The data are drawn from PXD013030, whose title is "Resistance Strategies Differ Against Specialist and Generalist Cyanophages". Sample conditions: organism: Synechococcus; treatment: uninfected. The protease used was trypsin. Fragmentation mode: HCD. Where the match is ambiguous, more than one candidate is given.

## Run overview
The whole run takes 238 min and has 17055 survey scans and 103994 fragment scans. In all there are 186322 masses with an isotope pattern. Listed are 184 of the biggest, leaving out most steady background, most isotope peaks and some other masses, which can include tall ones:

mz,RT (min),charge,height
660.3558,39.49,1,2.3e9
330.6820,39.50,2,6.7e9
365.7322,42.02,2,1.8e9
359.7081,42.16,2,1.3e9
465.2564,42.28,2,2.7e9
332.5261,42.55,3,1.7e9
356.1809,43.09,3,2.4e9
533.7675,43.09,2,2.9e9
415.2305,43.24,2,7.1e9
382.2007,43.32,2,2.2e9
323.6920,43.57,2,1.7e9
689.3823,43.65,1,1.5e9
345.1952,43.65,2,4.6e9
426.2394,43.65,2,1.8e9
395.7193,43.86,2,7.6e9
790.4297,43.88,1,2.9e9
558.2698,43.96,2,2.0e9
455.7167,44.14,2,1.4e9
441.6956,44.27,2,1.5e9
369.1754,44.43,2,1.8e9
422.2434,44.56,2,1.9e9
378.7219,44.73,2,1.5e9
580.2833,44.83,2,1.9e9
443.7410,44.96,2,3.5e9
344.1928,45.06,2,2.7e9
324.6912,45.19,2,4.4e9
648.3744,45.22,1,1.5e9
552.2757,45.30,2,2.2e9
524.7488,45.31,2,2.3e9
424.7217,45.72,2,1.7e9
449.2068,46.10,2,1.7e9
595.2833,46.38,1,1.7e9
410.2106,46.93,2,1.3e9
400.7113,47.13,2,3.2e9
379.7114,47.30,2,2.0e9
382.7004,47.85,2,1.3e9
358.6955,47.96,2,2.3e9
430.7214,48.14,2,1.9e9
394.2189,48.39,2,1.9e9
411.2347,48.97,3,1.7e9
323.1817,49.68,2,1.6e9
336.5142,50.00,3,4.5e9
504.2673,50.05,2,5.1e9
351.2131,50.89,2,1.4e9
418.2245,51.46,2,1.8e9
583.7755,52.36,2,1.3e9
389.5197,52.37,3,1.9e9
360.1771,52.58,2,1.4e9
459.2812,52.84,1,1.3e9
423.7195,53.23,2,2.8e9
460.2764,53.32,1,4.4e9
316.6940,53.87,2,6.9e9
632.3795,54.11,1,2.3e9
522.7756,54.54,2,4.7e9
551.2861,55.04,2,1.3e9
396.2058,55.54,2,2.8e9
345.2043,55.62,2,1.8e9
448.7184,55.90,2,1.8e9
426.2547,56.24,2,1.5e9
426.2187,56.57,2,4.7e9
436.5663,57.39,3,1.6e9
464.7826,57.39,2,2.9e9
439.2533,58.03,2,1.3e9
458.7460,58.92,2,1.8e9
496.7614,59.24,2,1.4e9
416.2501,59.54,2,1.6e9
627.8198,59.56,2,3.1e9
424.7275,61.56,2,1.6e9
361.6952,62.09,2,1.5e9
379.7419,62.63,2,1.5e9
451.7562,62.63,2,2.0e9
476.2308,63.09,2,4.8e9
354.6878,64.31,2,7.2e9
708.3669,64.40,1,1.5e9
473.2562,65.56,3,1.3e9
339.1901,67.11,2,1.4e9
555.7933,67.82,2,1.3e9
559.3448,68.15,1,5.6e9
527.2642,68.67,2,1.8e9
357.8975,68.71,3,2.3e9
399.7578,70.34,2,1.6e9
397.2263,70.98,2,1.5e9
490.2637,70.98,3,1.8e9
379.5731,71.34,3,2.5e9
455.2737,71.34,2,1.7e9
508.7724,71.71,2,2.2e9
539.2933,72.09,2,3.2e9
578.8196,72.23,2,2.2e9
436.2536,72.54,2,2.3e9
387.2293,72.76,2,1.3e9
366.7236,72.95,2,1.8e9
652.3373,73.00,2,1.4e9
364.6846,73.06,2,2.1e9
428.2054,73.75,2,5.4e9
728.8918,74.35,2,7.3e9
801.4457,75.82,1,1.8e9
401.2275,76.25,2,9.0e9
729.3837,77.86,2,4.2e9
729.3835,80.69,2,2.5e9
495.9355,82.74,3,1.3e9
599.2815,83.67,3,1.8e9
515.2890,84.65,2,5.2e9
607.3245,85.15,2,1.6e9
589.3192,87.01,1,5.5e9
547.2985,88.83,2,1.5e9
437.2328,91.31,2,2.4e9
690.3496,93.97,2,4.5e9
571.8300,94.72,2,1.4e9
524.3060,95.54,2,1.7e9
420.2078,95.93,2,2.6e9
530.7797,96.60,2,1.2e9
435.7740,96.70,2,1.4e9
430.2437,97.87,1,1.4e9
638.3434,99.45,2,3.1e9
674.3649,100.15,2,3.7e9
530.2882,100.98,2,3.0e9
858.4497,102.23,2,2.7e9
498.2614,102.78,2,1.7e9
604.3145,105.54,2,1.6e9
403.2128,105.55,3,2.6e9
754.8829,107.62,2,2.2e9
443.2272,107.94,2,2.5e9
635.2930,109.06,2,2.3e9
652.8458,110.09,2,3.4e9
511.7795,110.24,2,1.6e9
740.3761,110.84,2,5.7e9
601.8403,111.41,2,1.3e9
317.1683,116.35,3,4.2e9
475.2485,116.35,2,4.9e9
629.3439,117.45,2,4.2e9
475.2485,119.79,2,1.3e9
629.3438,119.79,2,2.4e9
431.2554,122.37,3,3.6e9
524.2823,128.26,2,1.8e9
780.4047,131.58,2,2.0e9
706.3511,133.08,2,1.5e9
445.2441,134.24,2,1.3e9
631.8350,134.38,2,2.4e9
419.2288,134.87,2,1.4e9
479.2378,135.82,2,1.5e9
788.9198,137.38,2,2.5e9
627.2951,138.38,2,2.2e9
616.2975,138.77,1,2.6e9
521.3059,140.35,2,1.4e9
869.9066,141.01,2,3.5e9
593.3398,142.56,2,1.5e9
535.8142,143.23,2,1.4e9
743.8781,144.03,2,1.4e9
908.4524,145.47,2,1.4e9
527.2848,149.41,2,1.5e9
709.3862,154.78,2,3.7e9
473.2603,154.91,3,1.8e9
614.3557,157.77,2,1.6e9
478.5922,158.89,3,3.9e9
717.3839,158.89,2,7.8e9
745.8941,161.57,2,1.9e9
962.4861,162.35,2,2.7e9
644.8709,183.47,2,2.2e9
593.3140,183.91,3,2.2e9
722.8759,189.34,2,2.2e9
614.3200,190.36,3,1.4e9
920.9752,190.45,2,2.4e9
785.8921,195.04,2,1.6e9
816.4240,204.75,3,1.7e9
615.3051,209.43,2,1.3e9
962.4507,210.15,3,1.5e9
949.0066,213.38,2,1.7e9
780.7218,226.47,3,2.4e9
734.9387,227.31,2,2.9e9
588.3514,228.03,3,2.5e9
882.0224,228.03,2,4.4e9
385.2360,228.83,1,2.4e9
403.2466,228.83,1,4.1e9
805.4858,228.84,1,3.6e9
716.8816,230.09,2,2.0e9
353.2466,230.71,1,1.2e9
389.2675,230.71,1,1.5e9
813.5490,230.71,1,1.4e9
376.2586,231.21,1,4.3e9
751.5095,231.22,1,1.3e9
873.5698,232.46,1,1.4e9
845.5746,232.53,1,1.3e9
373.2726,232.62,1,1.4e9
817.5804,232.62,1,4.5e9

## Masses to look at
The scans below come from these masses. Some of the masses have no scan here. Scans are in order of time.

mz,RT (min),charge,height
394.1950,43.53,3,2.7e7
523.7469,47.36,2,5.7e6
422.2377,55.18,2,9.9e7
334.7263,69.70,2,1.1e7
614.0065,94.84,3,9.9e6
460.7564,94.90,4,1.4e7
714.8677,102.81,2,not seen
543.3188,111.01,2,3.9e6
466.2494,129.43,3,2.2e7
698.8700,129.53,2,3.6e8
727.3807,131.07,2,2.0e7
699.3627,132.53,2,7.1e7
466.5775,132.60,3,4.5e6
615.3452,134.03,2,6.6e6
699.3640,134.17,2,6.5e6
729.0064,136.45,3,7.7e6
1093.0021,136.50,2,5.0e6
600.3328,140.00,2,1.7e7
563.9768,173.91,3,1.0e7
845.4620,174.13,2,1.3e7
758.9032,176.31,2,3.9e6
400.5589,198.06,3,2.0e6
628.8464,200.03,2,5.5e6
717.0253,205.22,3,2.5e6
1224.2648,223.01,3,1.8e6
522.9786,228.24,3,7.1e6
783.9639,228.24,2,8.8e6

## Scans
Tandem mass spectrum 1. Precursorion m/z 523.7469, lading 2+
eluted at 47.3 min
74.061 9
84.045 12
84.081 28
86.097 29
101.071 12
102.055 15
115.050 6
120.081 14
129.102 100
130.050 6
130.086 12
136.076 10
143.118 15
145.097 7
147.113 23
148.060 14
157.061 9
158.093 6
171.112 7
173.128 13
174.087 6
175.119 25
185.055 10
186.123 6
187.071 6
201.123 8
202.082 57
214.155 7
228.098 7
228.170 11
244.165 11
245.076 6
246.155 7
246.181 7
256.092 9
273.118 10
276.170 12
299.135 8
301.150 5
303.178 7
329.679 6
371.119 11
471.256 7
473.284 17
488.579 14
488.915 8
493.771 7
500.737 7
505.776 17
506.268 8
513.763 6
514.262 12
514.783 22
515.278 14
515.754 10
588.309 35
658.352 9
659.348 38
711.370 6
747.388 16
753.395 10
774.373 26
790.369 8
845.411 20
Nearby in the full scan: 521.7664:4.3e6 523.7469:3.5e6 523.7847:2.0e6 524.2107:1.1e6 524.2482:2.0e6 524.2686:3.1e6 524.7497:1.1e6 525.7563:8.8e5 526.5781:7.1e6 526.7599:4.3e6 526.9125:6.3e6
Proposed peptide: SNADAN(deam)GLGAR (firm, 99%)
Fragment assignments: y1 175.119; y2 246.155; y3 303.178; y5 473.284; y6 588.309; y7 659.348; y8 774.373; y9 845.411; b2 202.082; b3 273.118; y1-NH3 158.093; b2-NH3 185.055; b3-NH3 256.092; b4-NH3 371.119; a2 174.087; imm L/I 86.097

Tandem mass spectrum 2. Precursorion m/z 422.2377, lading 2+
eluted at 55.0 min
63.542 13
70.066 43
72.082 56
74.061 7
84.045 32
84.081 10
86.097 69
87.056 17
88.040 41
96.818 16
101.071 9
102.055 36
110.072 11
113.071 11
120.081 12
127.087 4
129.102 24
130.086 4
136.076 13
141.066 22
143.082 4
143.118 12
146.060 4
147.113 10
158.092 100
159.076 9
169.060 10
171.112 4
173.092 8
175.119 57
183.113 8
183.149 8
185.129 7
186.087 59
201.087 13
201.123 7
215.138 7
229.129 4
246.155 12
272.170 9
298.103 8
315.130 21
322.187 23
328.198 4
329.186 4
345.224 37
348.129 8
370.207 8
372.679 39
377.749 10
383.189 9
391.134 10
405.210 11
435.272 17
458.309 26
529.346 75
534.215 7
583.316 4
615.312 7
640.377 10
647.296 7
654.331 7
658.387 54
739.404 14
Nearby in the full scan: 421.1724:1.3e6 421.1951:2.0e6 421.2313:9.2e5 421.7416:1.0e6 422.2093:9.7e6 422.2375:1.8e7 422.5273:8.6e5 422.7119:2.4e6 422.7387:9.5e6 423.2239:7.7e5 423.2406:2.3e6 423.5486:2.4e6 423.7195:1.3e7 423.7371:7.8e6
Proposed peptide: NAEAIVAR (firm, 99%)
Fragment assignments: y1 175.119; y2 246.155; y3 345.224; y4 458.309; y5 529.346; y6 658.387; b2 186.087; b3 315.130; y2-NH3 229.129; y3-NH3 328.198; y6-H2O 640.377; b2-NH3 169.060; b3-NH3 298.103; a1 87.056; a2 158.092; int VA-CO 143.118; int VA 171.112; int AE-CO 173.092; int AI 185.129; int AE 201.087; imm V 72.082; imm E-H2O 84.045; imm L/I 86.097; imm E 102.055

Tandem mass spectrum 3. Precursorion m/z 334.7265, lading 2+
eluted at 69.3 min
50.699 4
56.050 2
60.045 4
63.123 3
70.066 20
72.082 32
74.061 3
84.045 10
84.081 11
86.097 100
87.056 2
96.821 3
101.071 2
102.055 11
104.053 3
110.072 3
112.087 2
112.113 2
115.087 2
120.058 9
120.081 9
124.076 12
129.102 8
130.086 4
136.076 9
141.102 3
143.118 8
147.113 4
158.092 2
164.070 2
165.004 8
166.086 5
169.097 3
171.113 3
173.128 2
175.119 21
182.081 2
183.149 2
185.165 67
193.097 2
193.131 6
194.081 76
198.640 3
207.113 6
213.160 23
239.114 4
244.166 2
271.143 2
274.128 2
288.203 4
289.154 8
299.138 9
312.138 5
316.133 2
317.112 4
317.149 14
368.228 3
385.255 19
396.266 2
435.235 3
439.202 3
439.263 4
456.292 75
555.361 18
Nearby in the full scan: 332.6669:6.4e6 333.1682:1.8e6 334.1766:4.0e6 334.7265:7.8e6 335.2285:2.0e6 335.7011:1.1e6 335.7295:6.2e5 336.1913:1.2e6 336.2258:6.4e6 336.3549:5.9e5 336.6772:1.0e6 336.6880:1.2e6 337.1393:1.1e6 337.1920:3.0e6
Proposed peptide: none found

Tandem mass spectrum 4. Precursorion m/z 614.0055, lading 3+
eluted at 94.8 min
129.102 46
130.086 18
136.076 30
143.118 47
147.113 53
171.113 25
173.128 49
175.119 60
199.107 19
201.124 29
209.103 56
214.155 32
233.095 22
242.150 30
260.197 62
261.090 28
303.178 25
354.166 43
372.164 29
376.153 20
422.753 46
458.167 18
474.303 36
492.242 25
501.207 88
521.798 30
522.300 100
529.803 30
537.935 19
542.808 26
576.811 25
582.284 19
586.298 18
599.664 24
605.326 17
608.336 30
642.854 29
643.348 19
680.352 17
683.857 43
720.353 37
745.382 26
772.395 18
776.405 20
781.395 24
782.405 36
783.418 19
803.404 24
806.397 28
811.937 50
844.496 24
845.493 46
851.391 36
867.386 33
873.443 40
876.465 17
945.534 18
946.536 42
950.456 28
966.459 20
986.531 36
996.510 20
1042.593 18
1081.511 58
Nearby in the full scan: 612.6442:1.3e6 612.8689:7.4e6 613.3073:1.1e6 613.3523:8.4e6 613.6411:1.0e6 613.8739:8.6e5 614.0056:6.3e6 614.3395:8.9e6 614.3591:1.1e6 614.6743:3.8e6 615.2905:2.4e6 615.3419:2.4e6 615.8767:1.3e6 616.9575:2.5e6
Proposed peptide: SLAQRPEVDRVDVVTR (good, 90%)
Fragment assignments: y1 175.119; y4 474.303; y7 844.496; y7++ 422.753; y9++ 529.803; y11++ 642.854; b2 201.124; b7 782.405; b9 996.510; b10++ 576.811; b12++ 683.857; y13-NH3++ 776.405; y14-NH3++ 811.937; a2 173.128; parent-NH3+++ 608.336

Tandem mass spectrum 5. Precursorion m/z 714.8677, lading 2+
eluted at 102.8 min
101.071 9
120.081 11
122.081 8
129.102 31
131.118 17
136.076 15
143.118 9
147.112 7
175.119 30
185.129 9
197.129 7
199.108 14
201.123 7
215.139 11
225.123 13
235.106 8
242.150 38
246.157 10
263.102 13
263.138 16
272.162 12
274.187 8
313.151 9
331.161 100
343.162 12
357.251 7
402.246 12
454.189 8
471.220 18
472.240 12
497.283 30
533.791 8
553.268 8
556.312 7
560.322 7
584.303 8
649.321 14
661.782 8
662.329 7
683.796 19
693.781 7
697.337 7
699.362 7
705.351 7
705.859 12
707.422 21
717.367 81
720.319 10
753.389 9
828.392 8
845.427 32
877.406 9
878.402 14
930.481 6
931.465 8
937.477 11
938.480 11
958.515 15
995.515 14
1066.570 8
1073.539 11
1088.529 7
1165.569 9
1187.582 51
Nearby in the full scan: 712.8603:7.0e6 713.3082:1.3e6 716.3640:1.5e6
Proposed peptide: LQNDIQPW(diox)QVR (good, 90%)
Fragment assignments: y1 175.119; y2 274.187; y3 402.246; y5 717.367; y6 845.427; y7 958.515; y8 1073.539; y9 1187.582; b2 242.150; b4 471.220; b5 584.303; y10-H2O++ 649.321; b2-NH3 225.123; b4-NH3 454.189; a5 556.312; parent-H2O++ 705.859; int NDI 343.162; imm Q 101.071

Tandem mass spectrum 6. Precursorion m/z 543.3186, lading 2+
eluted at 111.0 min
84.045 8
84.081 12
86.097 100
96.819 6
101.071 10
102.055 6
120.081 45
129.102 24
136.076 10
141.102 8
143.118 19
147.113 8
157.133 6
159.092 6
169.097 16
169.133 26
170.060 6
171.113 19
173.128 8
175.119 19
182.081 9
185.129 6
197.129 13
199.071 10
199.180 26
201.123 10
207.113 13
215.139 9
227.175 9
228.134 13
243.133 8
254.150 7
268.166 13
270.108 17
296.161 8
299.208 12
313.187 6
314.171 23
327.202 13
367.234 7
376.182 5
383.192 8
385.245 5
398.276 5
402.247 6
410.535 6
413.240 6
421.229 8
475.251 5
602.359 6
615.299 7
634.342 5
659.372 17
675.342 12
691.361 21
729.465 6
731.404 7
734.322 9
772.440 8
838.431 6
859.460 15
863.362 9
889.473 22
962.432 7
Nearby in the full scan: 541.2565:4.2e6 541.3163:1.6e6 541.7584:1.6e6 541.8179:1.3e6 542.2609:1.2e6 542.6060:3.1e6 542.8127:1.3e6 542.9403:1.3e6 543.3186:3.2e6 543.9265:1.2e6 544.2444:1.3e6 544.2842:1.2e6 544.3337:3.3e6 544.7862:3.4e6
Proposed peptide: LIQESLGGIR (good, 85%)
Fragment assignments: y1 175.119; y4 402.247; y6 602.359; y7 731.404; y8 859.460; b2 227.175; y8-H2O++ 421.229; a2 199.180; int LGG 228.134; imm E-H2O 84.045; imm L/I 86.097; imm Q 101.071; imm E 102.055

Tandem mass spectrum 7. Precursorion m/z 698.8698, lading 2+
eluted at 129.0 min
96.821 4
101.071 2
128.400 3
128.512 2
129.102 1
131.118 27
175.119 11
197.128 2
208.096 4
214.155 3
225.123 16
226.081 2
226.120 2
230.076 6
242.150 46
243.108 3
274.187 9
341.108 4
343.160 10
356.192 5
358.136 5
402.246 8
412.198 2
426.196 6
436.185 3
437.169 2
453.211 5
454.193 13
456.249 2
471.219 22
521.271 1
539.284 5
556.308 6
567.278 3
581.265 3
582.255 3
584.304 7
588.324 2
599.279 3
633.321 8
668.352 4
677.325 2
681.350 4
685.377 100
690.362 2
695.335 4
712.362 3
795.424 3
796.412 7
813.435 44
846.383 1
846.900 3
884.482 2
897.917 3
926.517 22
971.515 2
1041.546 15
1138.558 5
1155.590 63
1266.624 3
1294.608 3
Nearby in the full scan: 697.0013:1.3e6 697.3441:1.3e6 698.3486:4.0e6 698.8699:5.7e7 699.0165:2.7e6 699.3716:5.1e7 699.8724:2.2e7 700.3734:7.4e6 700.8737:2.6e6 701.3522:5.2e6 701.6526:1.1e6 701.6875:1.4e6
Compared with scan 5, the neutral mass is about 32.00 Da lighter. Shared peaks include scan 5's b2, b4, b5, y1, y2 and y3. Moved by the same mass: scan 5's y5 to 685.377, y6 to 813.435, y7 to 926.517, y8 to 1041.546, y9 to 1155.590.
Proposed peptide: LQNDIQPWQVR (firm, 99%)
Fragment assignments: y1 175.119; y2 274.187; y3 402.246; y4 588.324; y5 685.377; y6 813.435; y7 926.517; y8 1041.546; y8++ 521.271; y9 1155.590; b2 242.150; b3 356.192; b4 471.219; b5 584.304; b6 712.362; y5-NH3 668.352; y6-NH3 796.412; y9-NH3 1138.558; y10-NH3 1266.624; y10-H2O++ 633.321; b2-NH3 225.123; b4-H2O 453.211; b4-NH3 454.193; b5-NH3 567.278; b6-NH3 695.335; a2 214.155; a5 556.308; parent-NH3++ 690.362; int QP 226.120; int ND 230.076; int QN 243.108; int NDI 343.160; int QND 358.136; int QPW 412.198; imm Q 101.071

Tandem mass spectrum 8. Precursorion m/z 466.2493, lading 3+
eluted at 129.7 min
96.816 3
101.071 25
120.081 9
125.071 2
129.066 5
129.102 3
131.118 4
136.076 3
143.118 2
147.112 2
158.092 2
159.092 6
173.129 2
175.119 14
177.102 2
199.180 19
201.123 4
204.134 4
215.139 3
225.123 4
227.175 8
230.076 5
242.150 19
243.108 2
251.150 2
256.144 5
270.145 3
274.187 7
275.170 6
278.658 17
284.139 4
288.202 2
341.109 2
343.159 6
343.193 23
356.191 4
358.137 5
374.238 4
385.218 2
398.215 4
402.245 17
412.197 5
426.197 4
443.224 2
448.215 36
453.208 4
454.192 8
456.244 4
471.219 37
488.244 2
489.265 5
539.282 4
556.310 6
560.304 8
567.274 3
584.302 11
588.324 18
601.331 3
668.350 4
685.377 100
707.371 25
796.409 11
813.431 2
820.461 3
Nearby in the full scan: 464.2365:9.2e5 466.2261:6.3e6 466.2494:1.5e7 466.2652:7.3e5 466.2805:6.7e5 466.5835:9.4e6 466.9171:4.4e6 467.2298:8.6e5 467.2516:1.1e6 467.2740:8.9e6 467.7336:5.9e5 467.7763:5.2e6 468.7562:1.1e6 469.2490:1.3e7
The same neutral mass as scan 7, in a different charge state. The peaks in common include scan 7's b4, b5, y1, y2, y3, y4, y5 and y6.
Proposed peptide: LQNDIQPWQVR (firm, 99%)
Fragment assignments: y1 175.119; y2 274.187; y3 402.245; y4 588.324; y5 685.377; y5++ 343.193; y6 813.431; b2 242.150; b3 356.191; b4 471.219; b5 584.302; y1-NH3 158.092; y3-NH3 385.218; y5-NH3 668.350; y6-NH3 796.409; b2-NH3 225.123; b4-H2O 453.208; b4-NH3 454.192; b5-NH3 567.274; a4 443.224; a5 556.310; int ND 230.076; int QN 243.108; int PW-CO 256.144; int PW 284.139; int NDI 343.159; int QND 358.137; int QPW 412.197; imm Q 101.071; imm W 159.092

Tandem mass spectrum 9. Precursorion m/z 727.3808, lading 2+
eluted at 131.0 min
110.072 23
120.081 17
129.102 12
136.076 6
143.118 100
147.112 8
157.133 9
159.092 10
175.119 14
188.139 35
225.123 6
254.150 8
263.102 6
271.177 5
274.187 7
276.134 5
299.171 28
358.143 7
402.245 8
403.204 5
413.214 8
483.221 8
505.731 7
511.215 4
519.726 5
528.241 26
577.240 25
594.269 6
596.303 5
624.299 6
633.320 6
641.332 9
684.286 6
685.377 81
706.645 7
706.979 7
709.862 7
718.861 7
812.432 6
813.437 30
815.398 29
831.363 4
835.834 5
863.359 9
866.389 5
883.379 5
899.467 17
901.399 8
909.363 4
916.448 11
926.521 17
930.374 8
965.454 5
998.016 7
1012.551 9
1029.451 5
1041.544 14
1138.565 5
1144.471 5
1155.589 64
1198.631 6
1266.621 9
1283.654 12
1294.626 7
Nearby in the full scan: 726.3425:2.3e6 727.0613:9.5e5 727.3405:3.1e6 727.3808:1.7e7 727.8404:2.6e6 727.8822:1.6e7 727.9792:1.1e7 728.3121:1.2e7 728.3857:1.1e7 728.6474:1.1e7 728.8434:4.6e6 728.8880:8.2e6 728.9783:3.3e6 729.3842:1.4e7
Against scan 8, the neutral mass is about 57.02 Da heavier. Shared peaks include scan 8's y1, y2, y3, y5 and y6. Moved by the same mass: that scan's b2 to 299.171, b3 to 413.214, b4 to 528.241.
Proposed peptide: (cam)-LQNDIQPWQVR (fair, 80%)
Fragment assignments: y1 175.119; y2 274.187; y3 402.245; y5 685.377; y6 813.437; y7 926.521; y8 1041.544; y9 1155.589; y10 1283.654; b2 299.171; b3 413.214; b4 528.241; y9-NH3 1138.565; y10-NH3 1266.621; y10-H2O++ 633.320; b4-NH3 511.215; b5-NH3 624.299; a1 143.118; a2 271.177; parent-NH3++ 718.861; imm W 159.092

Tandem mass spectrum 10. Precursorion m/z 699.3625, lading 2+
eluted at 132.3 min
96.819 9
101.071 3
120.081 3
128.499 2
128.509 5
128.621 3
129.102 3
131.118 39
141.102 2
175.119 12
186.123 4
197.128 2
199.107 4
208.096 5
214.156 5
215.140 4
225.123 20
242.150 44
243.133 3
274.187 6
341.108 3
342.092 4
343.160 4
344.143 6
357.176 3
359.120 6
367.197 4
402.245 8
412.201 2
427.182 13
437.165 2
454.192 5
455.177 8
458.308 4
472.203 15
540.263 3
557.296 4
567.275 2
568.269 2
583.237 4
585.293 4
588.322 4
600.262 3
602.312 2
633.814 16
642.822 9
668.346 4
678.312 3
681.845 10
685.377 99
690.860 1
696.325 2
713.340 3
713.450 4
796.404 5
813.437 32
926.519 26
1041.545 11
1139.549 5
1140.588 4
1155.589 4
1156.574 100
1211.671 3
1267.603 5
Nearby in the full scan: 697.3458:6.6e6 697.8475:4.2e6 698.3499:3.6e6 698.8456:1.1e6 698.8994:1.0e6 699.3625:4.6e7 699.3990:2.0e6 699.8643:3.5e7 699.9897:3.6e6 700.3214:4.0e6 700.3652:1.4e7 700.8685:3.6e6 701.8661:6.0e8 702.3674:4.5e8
Relative to scan 8, the neutral mass is about 0.98 Da heavier. Recurring here: scan 8's b2, y1, y2, y3, y4, y5 and y6. Shifted by that mass: that scan's b3 to 357.176, b4 to 472.203, b5 to 585.293.
Proposed peptide: LQN(deam)DIQPWQVR (firm, 99%)
Fragment assignments: y1 175.119; y2 274.187; y3 402.245; y4 588.322; y5 685.377; y6 813.437; y7 926.519; y8 1041.545; y9 1156.574; y10++ 642.822; b2 242.150; b3 357.176; b4 472.203; b5 585.293; b6 713.340; y5-NH3 668.346; y6-NH3 796.404; y9-NH3 1139.549; y10-NH3 1267.603; y10-H2O++ 633.814; b2-NH3 225.123; b4-H2O 454.192; b4-NH3 455.177; b5-H2O 567.275; b6-NH3 696.325; a2 214.156; a5 557.296; int N(deam)DI 344.143; int QN(deam)D 359.120; imm Q 101.071

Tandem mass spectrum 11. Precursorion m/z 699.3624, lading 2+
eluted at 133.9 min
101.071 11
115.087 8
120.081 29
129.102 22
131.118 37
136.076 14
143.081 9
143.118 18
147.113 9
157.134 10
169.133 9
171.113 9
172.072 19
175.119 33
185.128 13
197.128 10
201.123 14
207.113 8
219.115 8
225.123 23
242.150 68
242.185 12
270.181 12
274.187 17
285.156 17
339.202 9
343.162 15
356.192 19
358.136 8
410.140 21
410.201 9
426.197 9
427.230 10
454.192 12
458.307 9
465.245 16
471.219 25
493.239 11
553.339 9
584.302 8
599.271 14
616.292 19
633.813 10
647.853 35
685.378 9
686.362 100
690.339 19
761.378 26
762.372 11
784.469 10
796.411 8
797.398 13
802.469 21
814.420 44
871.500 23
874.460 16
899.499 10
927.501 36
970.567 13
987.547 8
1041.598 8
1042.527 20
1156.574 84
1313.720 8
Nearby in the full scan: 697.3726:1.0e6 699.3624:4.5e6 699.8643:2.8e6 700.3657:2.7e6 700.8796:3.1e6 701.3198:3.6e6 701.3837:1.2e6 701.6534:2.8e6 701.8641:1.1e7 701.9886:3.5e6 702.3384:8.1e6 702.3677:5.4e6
Same precursor as scan 10, but 2 min later. A modification may sit on another residue here, which would move the fragments between the two sites. Recurring here: scan 10's b2, y1, y2 and y9.
Proposed peptide: LQNDIQPWQ(deam)VR (good, 95%)
Fragment assignments: y1 175.119; y2 274.187; y5 686.362; y6 814.420; y7 927.501; y8 1042.527; y9 1156.574; b2 242.150; b3 356.192; b4 471.219; b5 584.302; y6-NH3 797.398; y10-H2O++ 633.813; b2-NH3 225.123; b4-NH3 454.192; int IQP 339.202; int NDI 343.162; int QND 358.136; imm Q 101.071

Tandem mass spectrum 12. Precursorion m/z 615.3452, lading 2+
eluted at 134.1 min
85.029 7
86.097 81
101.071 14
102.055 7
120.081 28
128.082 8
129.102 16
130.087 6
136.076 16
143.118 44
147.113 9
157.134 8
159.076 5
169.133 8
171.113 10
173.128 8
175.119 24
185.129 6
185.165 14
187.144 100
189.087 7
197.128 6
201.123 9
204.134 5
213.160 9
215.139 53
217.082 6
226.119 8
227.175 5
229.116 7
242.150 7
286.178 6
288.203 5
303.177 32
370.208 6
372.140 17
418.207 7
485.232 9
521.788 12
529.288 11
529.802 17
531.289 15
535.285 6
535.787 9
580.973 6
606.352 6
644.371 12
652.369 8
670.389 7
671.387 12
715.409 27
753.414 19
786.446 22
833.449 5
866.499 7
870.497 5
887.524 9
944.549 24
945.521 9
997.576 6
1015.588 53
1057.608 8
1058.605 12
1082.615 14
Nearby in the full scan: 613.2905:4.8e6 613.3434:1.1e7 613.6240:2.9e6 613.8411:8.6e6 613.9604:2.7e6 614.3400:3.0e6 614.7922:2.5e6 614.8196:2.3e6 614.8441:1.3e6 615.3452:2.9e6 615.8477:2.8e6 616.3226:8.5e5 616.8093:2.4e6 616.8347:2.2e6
Proposed peptide: TLAGTAALLDQR (firm, 99%)
Fragment assignments: y1 175.119; y2 303.177; y3 418.207; y4 531.289; y5 644.371; y6 715.409; y7 786.446; b2 215.139; b3 286.178; b2-H2O 197.128; a2 187.144; int LA-CO 157.134; int GT 159.076; int LA 185.129; int LD-CO 201.123; int LL 227.175; int LD 229.116; int LAG 242.150; imm L/I 86.097; imm Q 101.071

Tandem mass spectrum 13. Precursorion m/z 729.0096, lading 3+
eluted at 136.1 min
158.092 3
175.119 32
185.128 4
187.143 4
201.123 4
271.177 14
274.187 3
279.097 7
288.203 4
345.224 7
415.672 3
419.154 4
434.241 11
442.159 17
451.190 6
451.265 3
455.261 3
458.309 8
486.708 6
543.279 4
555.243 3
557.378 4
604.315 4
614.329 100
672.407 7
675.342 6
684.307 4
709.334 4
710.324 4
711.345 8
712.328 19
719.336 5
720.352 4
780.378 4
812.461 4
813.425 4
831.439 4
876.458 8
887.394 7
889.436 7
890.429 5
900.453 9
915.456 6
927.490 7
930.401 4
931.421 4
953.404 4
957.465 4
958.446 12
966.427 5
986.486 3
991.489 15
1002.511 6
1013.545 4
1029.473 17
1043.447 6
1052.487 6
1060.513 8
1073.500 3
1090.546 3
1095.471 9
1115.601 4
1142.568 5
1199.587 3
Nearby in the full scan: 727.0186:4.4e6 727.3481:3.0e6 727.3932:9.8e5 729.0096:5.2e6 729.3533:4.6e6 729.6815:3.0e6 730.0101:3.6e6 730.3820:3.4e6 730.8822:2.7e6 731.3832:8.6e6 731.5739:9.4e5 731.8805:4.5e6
Proposed peptide: KAASFGM(ox)AGEEVDGM(ox)DVLAVR (good, 90%)
Fragment assignments: y1 175.119; y2 274.187; y3 345.224; y4 458.309; y5 557.378; y6 672.407; y8 876.458; y9 991.489; y10 1090.546; b3 271.177; b7 709.334; b8 780.378; b10 966.427; b11 1095.471; y1-NH3 158.092; y8-CH4SO 812.461; y9-CH4SO 927.490

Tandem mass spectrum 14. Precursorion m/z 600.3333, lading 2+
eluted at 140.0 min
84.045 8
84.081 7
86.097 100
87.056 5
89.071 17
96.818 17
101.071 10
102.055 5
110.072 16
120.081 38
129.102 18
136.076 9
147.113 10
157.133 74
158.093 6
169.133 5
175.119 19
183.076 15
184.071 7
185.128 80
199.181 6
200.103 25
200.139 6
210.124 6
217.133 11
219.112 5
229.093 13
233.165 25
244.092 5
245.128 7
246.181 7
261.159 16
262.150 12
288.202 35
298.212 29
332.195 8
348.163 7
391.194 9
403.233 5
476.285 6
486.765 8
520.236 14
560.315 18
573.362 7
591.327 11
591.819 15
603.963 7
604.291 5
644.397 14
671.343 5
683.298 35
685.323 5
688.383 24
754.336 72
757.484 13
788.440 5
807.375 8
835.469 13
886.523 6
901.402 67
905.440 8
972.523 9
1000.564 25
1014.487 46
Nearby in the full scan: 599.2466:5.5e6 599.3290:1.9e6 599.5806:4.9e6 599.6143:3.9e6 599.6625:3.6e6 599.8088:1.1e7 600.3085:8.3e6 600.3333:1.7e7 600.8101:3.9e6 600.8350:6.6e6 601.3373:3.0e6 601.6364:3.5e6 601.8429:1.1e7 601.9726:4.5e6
Proposed peptide: AQNELADLVVK (firm, 99%)
Fragment assignments: y1 147.113; y2 246.181; y5 573.362; y6 644.397; y7 757.484; y8 886.523; y9 1000.564; b2 200.103; y1-H2O 129.102; b2-NH3 183.076; parent-H2O++ 591.327; parent-NH3++ 591.819; imm E-H2O 84.045; imm K-NH3 84.081; imm L/I 86.097; imm N 87.056; imm Q 101.071; imm E 102.055
Likely co-fragmented peptide: AILFAYEESR (2+, m/z 599.81): y1 175.119; b2 185.128; y2 262.150; b3 298.212; y3 391.194; y4 520.236; y5 683.298; y6 754.336; y7 901.402; y8 1014.487

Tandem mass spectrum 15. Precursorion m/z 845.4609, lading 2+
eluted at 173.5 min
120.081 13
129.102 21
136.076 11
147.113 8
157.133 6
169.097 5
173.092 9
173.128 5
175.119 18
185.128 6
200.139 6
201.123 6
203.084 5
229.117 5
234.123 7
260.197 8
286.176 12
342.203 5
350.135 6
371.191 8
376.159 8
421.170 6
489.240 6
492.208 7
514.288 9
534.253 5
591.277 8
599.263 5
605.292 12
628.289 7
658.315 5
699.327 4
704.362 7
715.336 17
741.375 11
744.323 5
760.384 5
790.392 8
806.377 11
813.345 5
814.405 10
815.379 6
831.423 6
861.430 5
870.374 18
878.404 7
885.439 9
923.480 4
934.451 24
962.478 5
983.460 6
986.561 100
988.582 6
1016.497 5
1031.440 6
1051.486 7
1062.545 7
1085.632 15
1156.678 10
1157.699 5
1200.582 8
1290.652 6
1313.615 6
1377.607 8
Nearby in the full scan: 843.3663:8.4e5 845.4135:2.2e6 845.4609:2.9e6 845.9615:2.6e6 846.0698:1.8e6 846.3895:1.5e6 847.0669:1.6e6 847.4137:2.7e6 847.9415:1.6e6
Proposed peptide: AALDYAVPTVTTLAGAR (good, 90%)
Fragment assignments: y1 175.119; y10 986.561; y11 1085.632; y12 1156.678; b4 371.191; b5 534.253; b6 605.292; b7 704.362; int TLA 286.176; int DYA 350.135; imm Y 136.076

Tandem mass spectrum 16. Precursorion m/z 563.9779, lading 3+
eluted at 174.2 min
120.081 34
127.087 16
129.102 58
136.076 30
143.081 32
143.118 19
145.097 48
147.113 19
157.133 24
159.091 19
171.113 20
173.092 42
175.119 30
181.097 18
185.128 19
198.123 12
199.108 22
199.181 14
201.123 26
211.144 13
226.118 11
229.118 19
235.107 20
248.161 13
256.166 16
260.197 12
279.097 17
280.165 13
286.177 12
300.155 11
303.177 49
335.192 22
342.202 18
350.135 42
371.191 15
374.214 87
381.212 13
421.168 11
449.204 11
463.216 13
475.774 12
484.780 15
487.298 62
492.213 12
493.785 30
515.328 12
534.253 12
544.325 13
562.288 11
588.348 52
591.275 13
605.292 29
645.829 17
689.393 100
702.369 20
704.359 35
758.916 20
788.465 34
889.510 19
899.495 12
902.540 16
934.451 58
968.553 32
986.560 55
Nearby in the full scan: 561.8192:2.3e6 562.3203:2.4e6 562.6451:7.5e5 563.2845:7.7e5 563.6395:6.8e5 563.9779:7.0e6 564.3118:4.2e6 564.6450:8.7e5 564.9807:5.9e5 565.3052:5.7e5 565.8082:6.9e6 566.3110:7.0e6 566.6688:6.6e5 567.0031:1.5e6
The same neutral mass as scan 15, in a different charge state. Shared peaks include that scan's b4, b5, b6, b7, y1 and y10.
Proposed peptide: AALDYAVPTVTTLAGAR (firm, 99%)
Fragment assignments: y1 175.119; y3 303.177; y4 374.214; y5 487.298; y6 588.348; y7 689.393; y8 788.465; y9 889.510; y10 986.560; y10++ 493.785; b2 143.081; b3 256.166; b4 371.191; b5 534.253; b6 605.292; b7 704.359; y10-H2O 968.553; y10-H2O++ 484.780; int AV-CO 143.118; int AL-CO 157.133; int AV 171.113; int PT-H2O 181.097; int AL 185.128; int PT 199.108; int TV 201.123; int LD 229.118; int YA 235.107; int DY 279.097; int TLA 286.177; int ALD 300.155; int DYA 350.135; int DYAV 449.204; int ALDY 463.216; imm Y 136.076

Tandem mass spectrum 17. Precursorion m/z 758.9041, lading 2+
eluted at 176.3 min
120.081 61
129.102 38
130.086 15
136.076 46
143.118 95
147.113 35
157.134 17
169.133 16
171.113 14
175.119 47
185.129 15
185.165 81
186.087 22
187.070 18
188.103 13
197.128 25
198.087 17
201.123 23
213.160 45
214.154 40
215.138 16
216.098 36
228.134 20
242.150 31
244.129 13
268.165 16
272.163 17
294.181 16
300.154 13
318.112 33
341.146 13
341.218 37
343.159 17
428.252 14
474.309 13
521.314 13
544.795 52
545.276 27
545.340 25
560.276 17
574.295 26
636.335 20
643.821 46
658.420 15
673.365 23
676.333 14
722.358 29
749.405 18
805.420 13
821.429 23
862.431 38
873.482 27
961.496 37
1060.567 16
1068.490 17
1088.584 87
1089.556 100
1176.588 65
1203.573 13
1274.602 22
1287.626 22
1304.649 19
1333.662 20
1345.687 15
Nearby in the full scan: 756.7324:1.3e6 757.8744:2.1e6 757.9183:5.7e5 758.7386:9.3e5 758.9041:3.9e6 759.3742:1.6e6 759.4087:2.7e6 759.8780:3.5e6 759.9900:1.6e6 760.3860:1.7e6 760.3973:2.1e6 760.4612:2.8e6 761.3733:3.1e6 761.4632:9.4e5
Proposed peptide: LVQSPDQLN(deam)NLFK (good, 90%); LVQSPDQLNN(deam)LFK (speculative, 5%)
Fragment assignments, taking the likeliest candidate: y1 147.113; y2 294.181; y5 636.335; y9 1089.556; y10 1176.588; y11 1304.649; b2 213.160; b3 341.218; b4 428.252; y1-H2O 129.102; y1-NH3 130.086; y11-NH3 1287.626; y11-H2O++ 643.821; a2 185.165; int PDQ 341.146; int LN(deam)N 343.159; imm F 120.081

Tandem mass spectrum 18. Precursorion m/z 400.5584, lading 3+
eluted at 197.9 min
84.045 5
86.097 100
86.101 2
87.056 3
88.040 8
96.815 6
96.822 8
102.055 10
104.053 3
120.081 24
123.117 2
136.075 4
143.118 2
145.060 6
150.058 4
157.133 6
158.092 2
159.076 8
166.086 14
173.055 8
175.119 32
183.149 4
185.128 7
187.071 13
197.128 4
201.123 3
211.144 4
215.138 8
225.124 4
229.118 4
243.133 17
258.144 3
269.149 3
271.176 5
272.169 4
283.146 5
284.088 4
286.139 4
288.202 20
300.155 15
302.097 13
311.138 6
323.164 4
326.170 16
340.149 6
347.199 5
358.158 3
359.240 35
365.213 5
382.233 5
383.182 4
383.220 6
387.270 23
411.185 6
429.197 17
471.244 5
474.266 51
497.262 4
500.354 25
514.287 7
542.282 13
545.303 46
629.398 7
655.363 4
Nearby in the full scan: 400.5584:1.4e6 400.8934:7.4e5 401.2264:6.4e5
Proposed peptide: LELDALADALR (firm, 99%)
Fragment assignments: y1 175.119; y2 288.202; y3 359.240; y4 474.266; y5 545.303; y7++ 365.213; b2 243.133; b4 471.244; b5 542.282; b6 655.363; y1-NH3 158.092; y2-NH3 271.176; b2-H2O 225.124; a2 215.138; a5 514.287; int AL-CO 157.133; int DA-CO 159.076; int AL 185.128; int DA 187.071; int LD-CO 201.123; int LD 229.118; int LDA 300.155; int ELD-H2O 340.149; int ELD 358.158; int ELDA 429.197; imm E-H2O 84.045; imm L/I 86.097; imm D 88.040; imm E 102.055

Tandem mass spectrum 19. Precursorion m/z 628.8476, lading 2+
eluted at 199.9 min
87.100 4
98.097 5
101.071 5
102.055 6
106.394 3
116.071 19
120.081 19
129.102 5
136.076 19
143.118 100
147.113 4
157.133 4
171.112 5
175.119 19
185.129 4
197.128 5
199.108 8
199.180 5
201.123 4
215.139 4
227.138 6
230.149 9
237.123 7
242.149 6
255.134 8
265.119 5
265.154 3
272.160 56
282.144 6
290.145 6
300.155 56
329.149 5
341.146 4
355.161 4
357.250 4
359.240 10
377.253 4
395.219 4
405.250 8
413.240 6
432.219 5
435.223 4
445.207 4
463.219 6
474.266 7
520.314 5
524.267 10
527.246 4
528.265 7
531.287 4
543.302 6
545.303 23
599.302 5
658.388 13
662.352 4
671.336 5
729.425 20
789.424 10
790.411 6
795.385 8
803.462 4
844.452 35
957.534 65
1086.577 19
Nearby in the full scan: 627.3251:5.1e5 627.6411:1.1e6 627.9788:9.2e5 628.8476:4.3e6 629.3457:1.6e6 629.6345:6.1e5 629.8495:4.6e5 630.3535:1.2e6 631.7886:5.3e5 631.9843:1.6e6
Against scan 18, this peptide measures about 57.03 Da heavier. Recurring here: scan 18's y1, y3, y4 and y5. Shifted by that mass: that scan's b2 to 300.155, b4 to 528.265, b5 to 599.302.
Proposed peptide: (cam)-LELDALADALR (fair, 80%)
Fragment assignments: y1 175.119; y3 359.240; y4 474.266; y5 545.303; y6 658.388; y7 729.425; y8 844.452; y9 957.534; y10 1086.577; b1 171.112; b2 300.155; b3 413.240; b4 528.265; b5 599.302; b2-H2O 282.144; a1 143.118; a2 272.160; int AL-CO 157.133; int AL 185.129; imm E 102.055

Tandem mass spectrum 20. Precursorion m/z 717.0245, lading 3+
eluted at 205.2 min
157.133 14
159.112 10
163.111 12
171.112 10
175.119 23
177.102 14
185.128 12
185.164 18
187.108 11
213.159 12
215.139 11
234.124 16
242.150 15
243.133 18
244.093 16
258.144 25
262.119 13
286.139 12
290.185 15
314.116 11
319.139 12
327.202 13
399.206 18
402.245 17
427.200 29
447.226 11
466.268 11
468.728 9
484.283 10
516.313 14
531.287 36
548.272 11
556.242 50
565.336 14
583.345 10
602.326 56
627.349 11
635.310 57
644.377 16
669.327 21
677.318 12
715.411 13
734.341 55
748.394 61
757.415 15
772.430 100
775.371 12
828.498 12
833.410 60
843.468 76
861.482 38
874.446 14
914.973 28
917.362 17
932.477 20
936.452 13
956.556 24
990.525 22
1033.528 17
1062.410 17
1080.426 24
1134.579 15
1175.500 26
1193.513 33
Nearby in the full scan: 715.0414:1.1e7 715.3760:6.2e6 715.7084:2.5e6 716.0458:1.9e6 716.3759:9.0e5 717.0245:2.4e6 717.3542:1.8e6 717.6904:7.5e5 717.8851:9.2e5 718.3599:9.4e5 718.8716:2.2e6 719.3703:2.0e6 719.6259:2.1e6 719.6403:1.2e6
Proposed peptide: VAGGTGPM(ox)DDYLIAGLAEINR (good, 95%)
Fragment assignments: y1 175.119; y3 402.245; y4 531.287; y5 602.326; y6 715.411; y7 772.430; y8 843.468; y9 956.556; b2 171.112; b10 917.362; b11 1080.426; b12 1193.513; b11-H2O 1062.410; b12-H2O 1175.500; int IAG 242.150

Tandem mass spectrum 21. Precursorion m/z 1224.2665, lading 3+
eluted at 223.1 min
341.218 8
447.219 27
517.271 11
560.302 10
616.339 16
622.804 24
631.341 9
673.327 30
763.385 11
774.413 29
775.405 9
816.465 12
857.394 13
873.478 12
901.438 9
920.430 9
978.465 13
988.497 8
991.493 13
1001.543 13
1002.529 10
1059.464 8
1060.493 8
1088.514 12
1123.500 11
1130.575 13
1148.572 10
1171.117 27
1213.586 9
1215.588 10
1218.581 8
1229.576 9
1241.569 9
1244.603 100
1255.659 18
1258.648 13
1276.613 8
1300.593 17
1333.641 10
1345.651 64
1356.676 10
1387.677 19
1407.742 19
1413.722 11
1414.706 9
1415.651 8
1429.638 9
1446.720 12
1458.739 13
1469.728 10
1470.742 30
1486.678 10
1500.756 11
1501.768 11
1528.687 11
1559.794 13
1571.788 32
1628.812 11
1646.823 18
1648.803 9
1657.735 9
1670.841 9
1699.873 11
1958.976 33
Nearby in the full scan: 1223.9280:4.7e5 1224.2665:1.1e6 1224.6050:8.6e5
Proposed peptide: unassigned

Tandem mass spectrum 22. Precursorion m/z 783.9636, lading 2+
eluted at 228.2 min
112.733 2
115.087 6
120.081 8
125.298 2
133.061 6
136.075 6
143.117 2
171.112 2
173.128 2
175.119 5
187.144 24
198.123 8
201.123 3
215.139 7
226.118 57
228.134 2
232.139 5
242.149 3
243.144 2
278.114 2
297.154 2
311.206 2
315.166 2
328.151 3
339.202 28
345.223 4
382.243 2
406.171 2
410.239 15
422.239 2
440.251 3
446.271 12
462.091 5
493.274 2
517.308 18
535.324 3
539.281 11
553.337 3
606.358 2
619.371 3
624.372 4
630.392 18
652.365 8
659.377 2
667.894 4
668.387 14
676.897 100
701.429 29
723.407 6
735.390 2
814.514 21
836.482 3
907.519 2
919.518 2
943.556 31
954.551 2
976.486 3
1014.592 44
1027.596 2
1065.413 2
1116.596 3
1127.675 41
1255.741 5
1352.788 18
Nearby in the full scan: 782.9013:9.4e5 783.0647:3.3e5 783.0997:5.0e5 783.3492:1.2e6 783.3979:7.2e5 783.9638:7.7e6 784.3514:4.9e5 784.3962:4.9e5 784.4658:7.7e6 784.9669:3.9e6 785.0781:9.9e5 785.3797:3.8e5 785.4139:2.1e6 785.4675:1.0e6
Proposed peptide: TLPQLAELALATLGR (firm, 99%)
Fragment assignments: y1 175.119; y2 232.139; y3 345.223; y4 446.271; y5 517.308; y6 630.392; y7 701.429; y8 814.514; y9 943.556; y10 1014.592; y11 1127.675; y12 1255.741; y13 1352.788; y13++ 676.897; b2 215.139; b4 440.251; b5 553.337; b6 624.372; y12-H2O++ 619.371; y13-H2O++ 667.894; y13-NH3++ 668.387; b4-H2O 422.239; b5-H2O 535.324; b6-H2O 606.358; b9-H2O 919.518; a2 187.144; int LG-CO 143.117; int LG 171.112; int PQ-CO 198.123; int PQ 226.118; int QL 242.149; int LPQ 339.202; int PQLA 410.239; int PQLAE 539.281; int PQLAEL 652.365

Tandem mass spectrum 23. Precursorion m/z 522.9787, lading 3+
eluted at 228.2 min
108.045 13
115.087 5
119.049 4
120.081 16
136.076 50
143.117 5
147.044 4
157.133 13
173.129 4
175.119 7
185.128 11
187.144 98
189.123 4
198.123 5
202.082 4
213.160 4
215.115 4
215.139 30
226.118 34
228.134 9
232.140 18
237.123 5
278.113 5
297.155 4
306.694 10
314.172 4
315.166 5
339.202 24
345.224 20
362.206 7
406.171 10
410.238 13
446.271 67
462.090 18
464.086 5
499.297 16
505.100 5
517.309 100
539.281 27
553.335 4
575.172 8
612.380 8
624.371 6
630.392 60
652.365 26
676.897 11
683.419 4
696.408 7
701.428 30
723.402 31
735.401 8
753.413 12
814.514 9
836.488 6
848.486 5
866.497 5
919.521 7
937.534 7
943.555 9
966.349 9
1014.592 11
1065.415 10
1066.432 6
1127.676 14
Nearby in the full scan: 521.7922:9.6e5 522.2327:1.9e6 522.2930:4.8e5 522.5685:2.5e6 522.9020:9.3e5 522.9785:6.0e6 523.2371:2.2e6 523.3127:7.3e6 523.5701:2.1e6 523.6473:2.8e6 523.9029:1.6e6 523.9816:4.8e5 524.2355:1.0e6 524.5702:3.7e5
Same neutral mass as scan 22, at another charge and at about the same time. The peaks in common include scan 22's y5, y6, y7, y8, y9, y10, y11 and y13++.
Proposed peptide: TLPQLAELALATLGR (firm, 99%)
Fragment assignments: y1 175.119; y2 232.140; y3 345.224; y4 446.271; y5 517.309; y6 630.392; y7 701.428; y8 814.514; y9 943.555; y10 1014.592; y11 1127.676; y13++ 676.897; b2 215.139; b5 553.335; b6 624.371; b7 753.413; b8 866.497; b9 937.534; y2-NH3 215.115; y5-H2O 499.297; y6-H2O 612.380; y6-H2O++ 306.694; y7-H2O 683.419; b7-H2O 735.401; b8-H2O 848.486; b9-H2O 919.521; a2 187.144; int LA-CO 157.133; int LA 185.128; int PQ-CO 198.123; int PQ 226.118; int LAE 314.172; int LPQ 339.202; int PQLA 410.238; int PQLAE 539.281; int PQLAEL 652.365

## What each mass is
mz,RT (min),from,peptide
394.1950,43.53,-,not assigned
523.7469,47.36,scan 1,SNADAN(deam)GLGAR
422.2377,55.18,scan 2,NAEAIVAR
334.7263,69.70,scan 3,not assigned
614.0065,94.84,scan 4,SLAQRPEVDRVDVVTR
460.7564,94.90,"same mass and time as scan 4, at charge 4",SLAQRPEVDRVDVVTR
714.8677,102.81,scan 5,LQNDIQPW(diox)QVR
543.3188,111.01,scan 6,LIQESLGGIR
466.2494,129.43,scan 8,LQNDIQPWQVR
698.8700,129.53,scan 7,LQNDIQPWQVR
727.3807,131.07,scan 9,(cam)-LQNDIQPWQVR (uncertain)
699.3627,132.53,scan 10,LQN(deam)DIQPWQVR
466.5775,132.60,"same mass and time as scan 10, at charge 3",LQN(deam)DIQPWQVR
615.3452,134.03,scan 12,TLAGTAALLDQR
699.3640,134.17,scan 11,LQNDIQPWQ(deam)VR
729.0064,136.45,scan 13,KAASFGM(ox)AGEEVDGM(ox)DVLAVR
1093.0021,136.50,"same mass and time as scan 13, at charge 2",KAASFGM(ox)AGEEVDGM(ox)DVLAVR
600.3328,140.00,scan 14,AQNELADLVVK
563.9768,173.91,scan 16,AALDYAVPTVTTLAGAR
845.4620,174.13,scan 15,AALDYAVPTVTTLAGAR
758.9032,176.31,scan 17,LVQSPDQLN(deam)NLFK (site uncertain)
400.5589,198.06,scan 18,LELDALADALR
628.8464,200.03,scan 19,(cam)-LELDALADALR (uncertain)
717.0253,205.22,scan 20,VAGGTGPM(ox)DDYLIAGLAEINR
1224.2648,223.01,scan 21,not assigned
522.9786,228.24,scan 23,TLPQLAELALATLGR
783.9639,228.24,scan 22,TLPQLAELALATLGR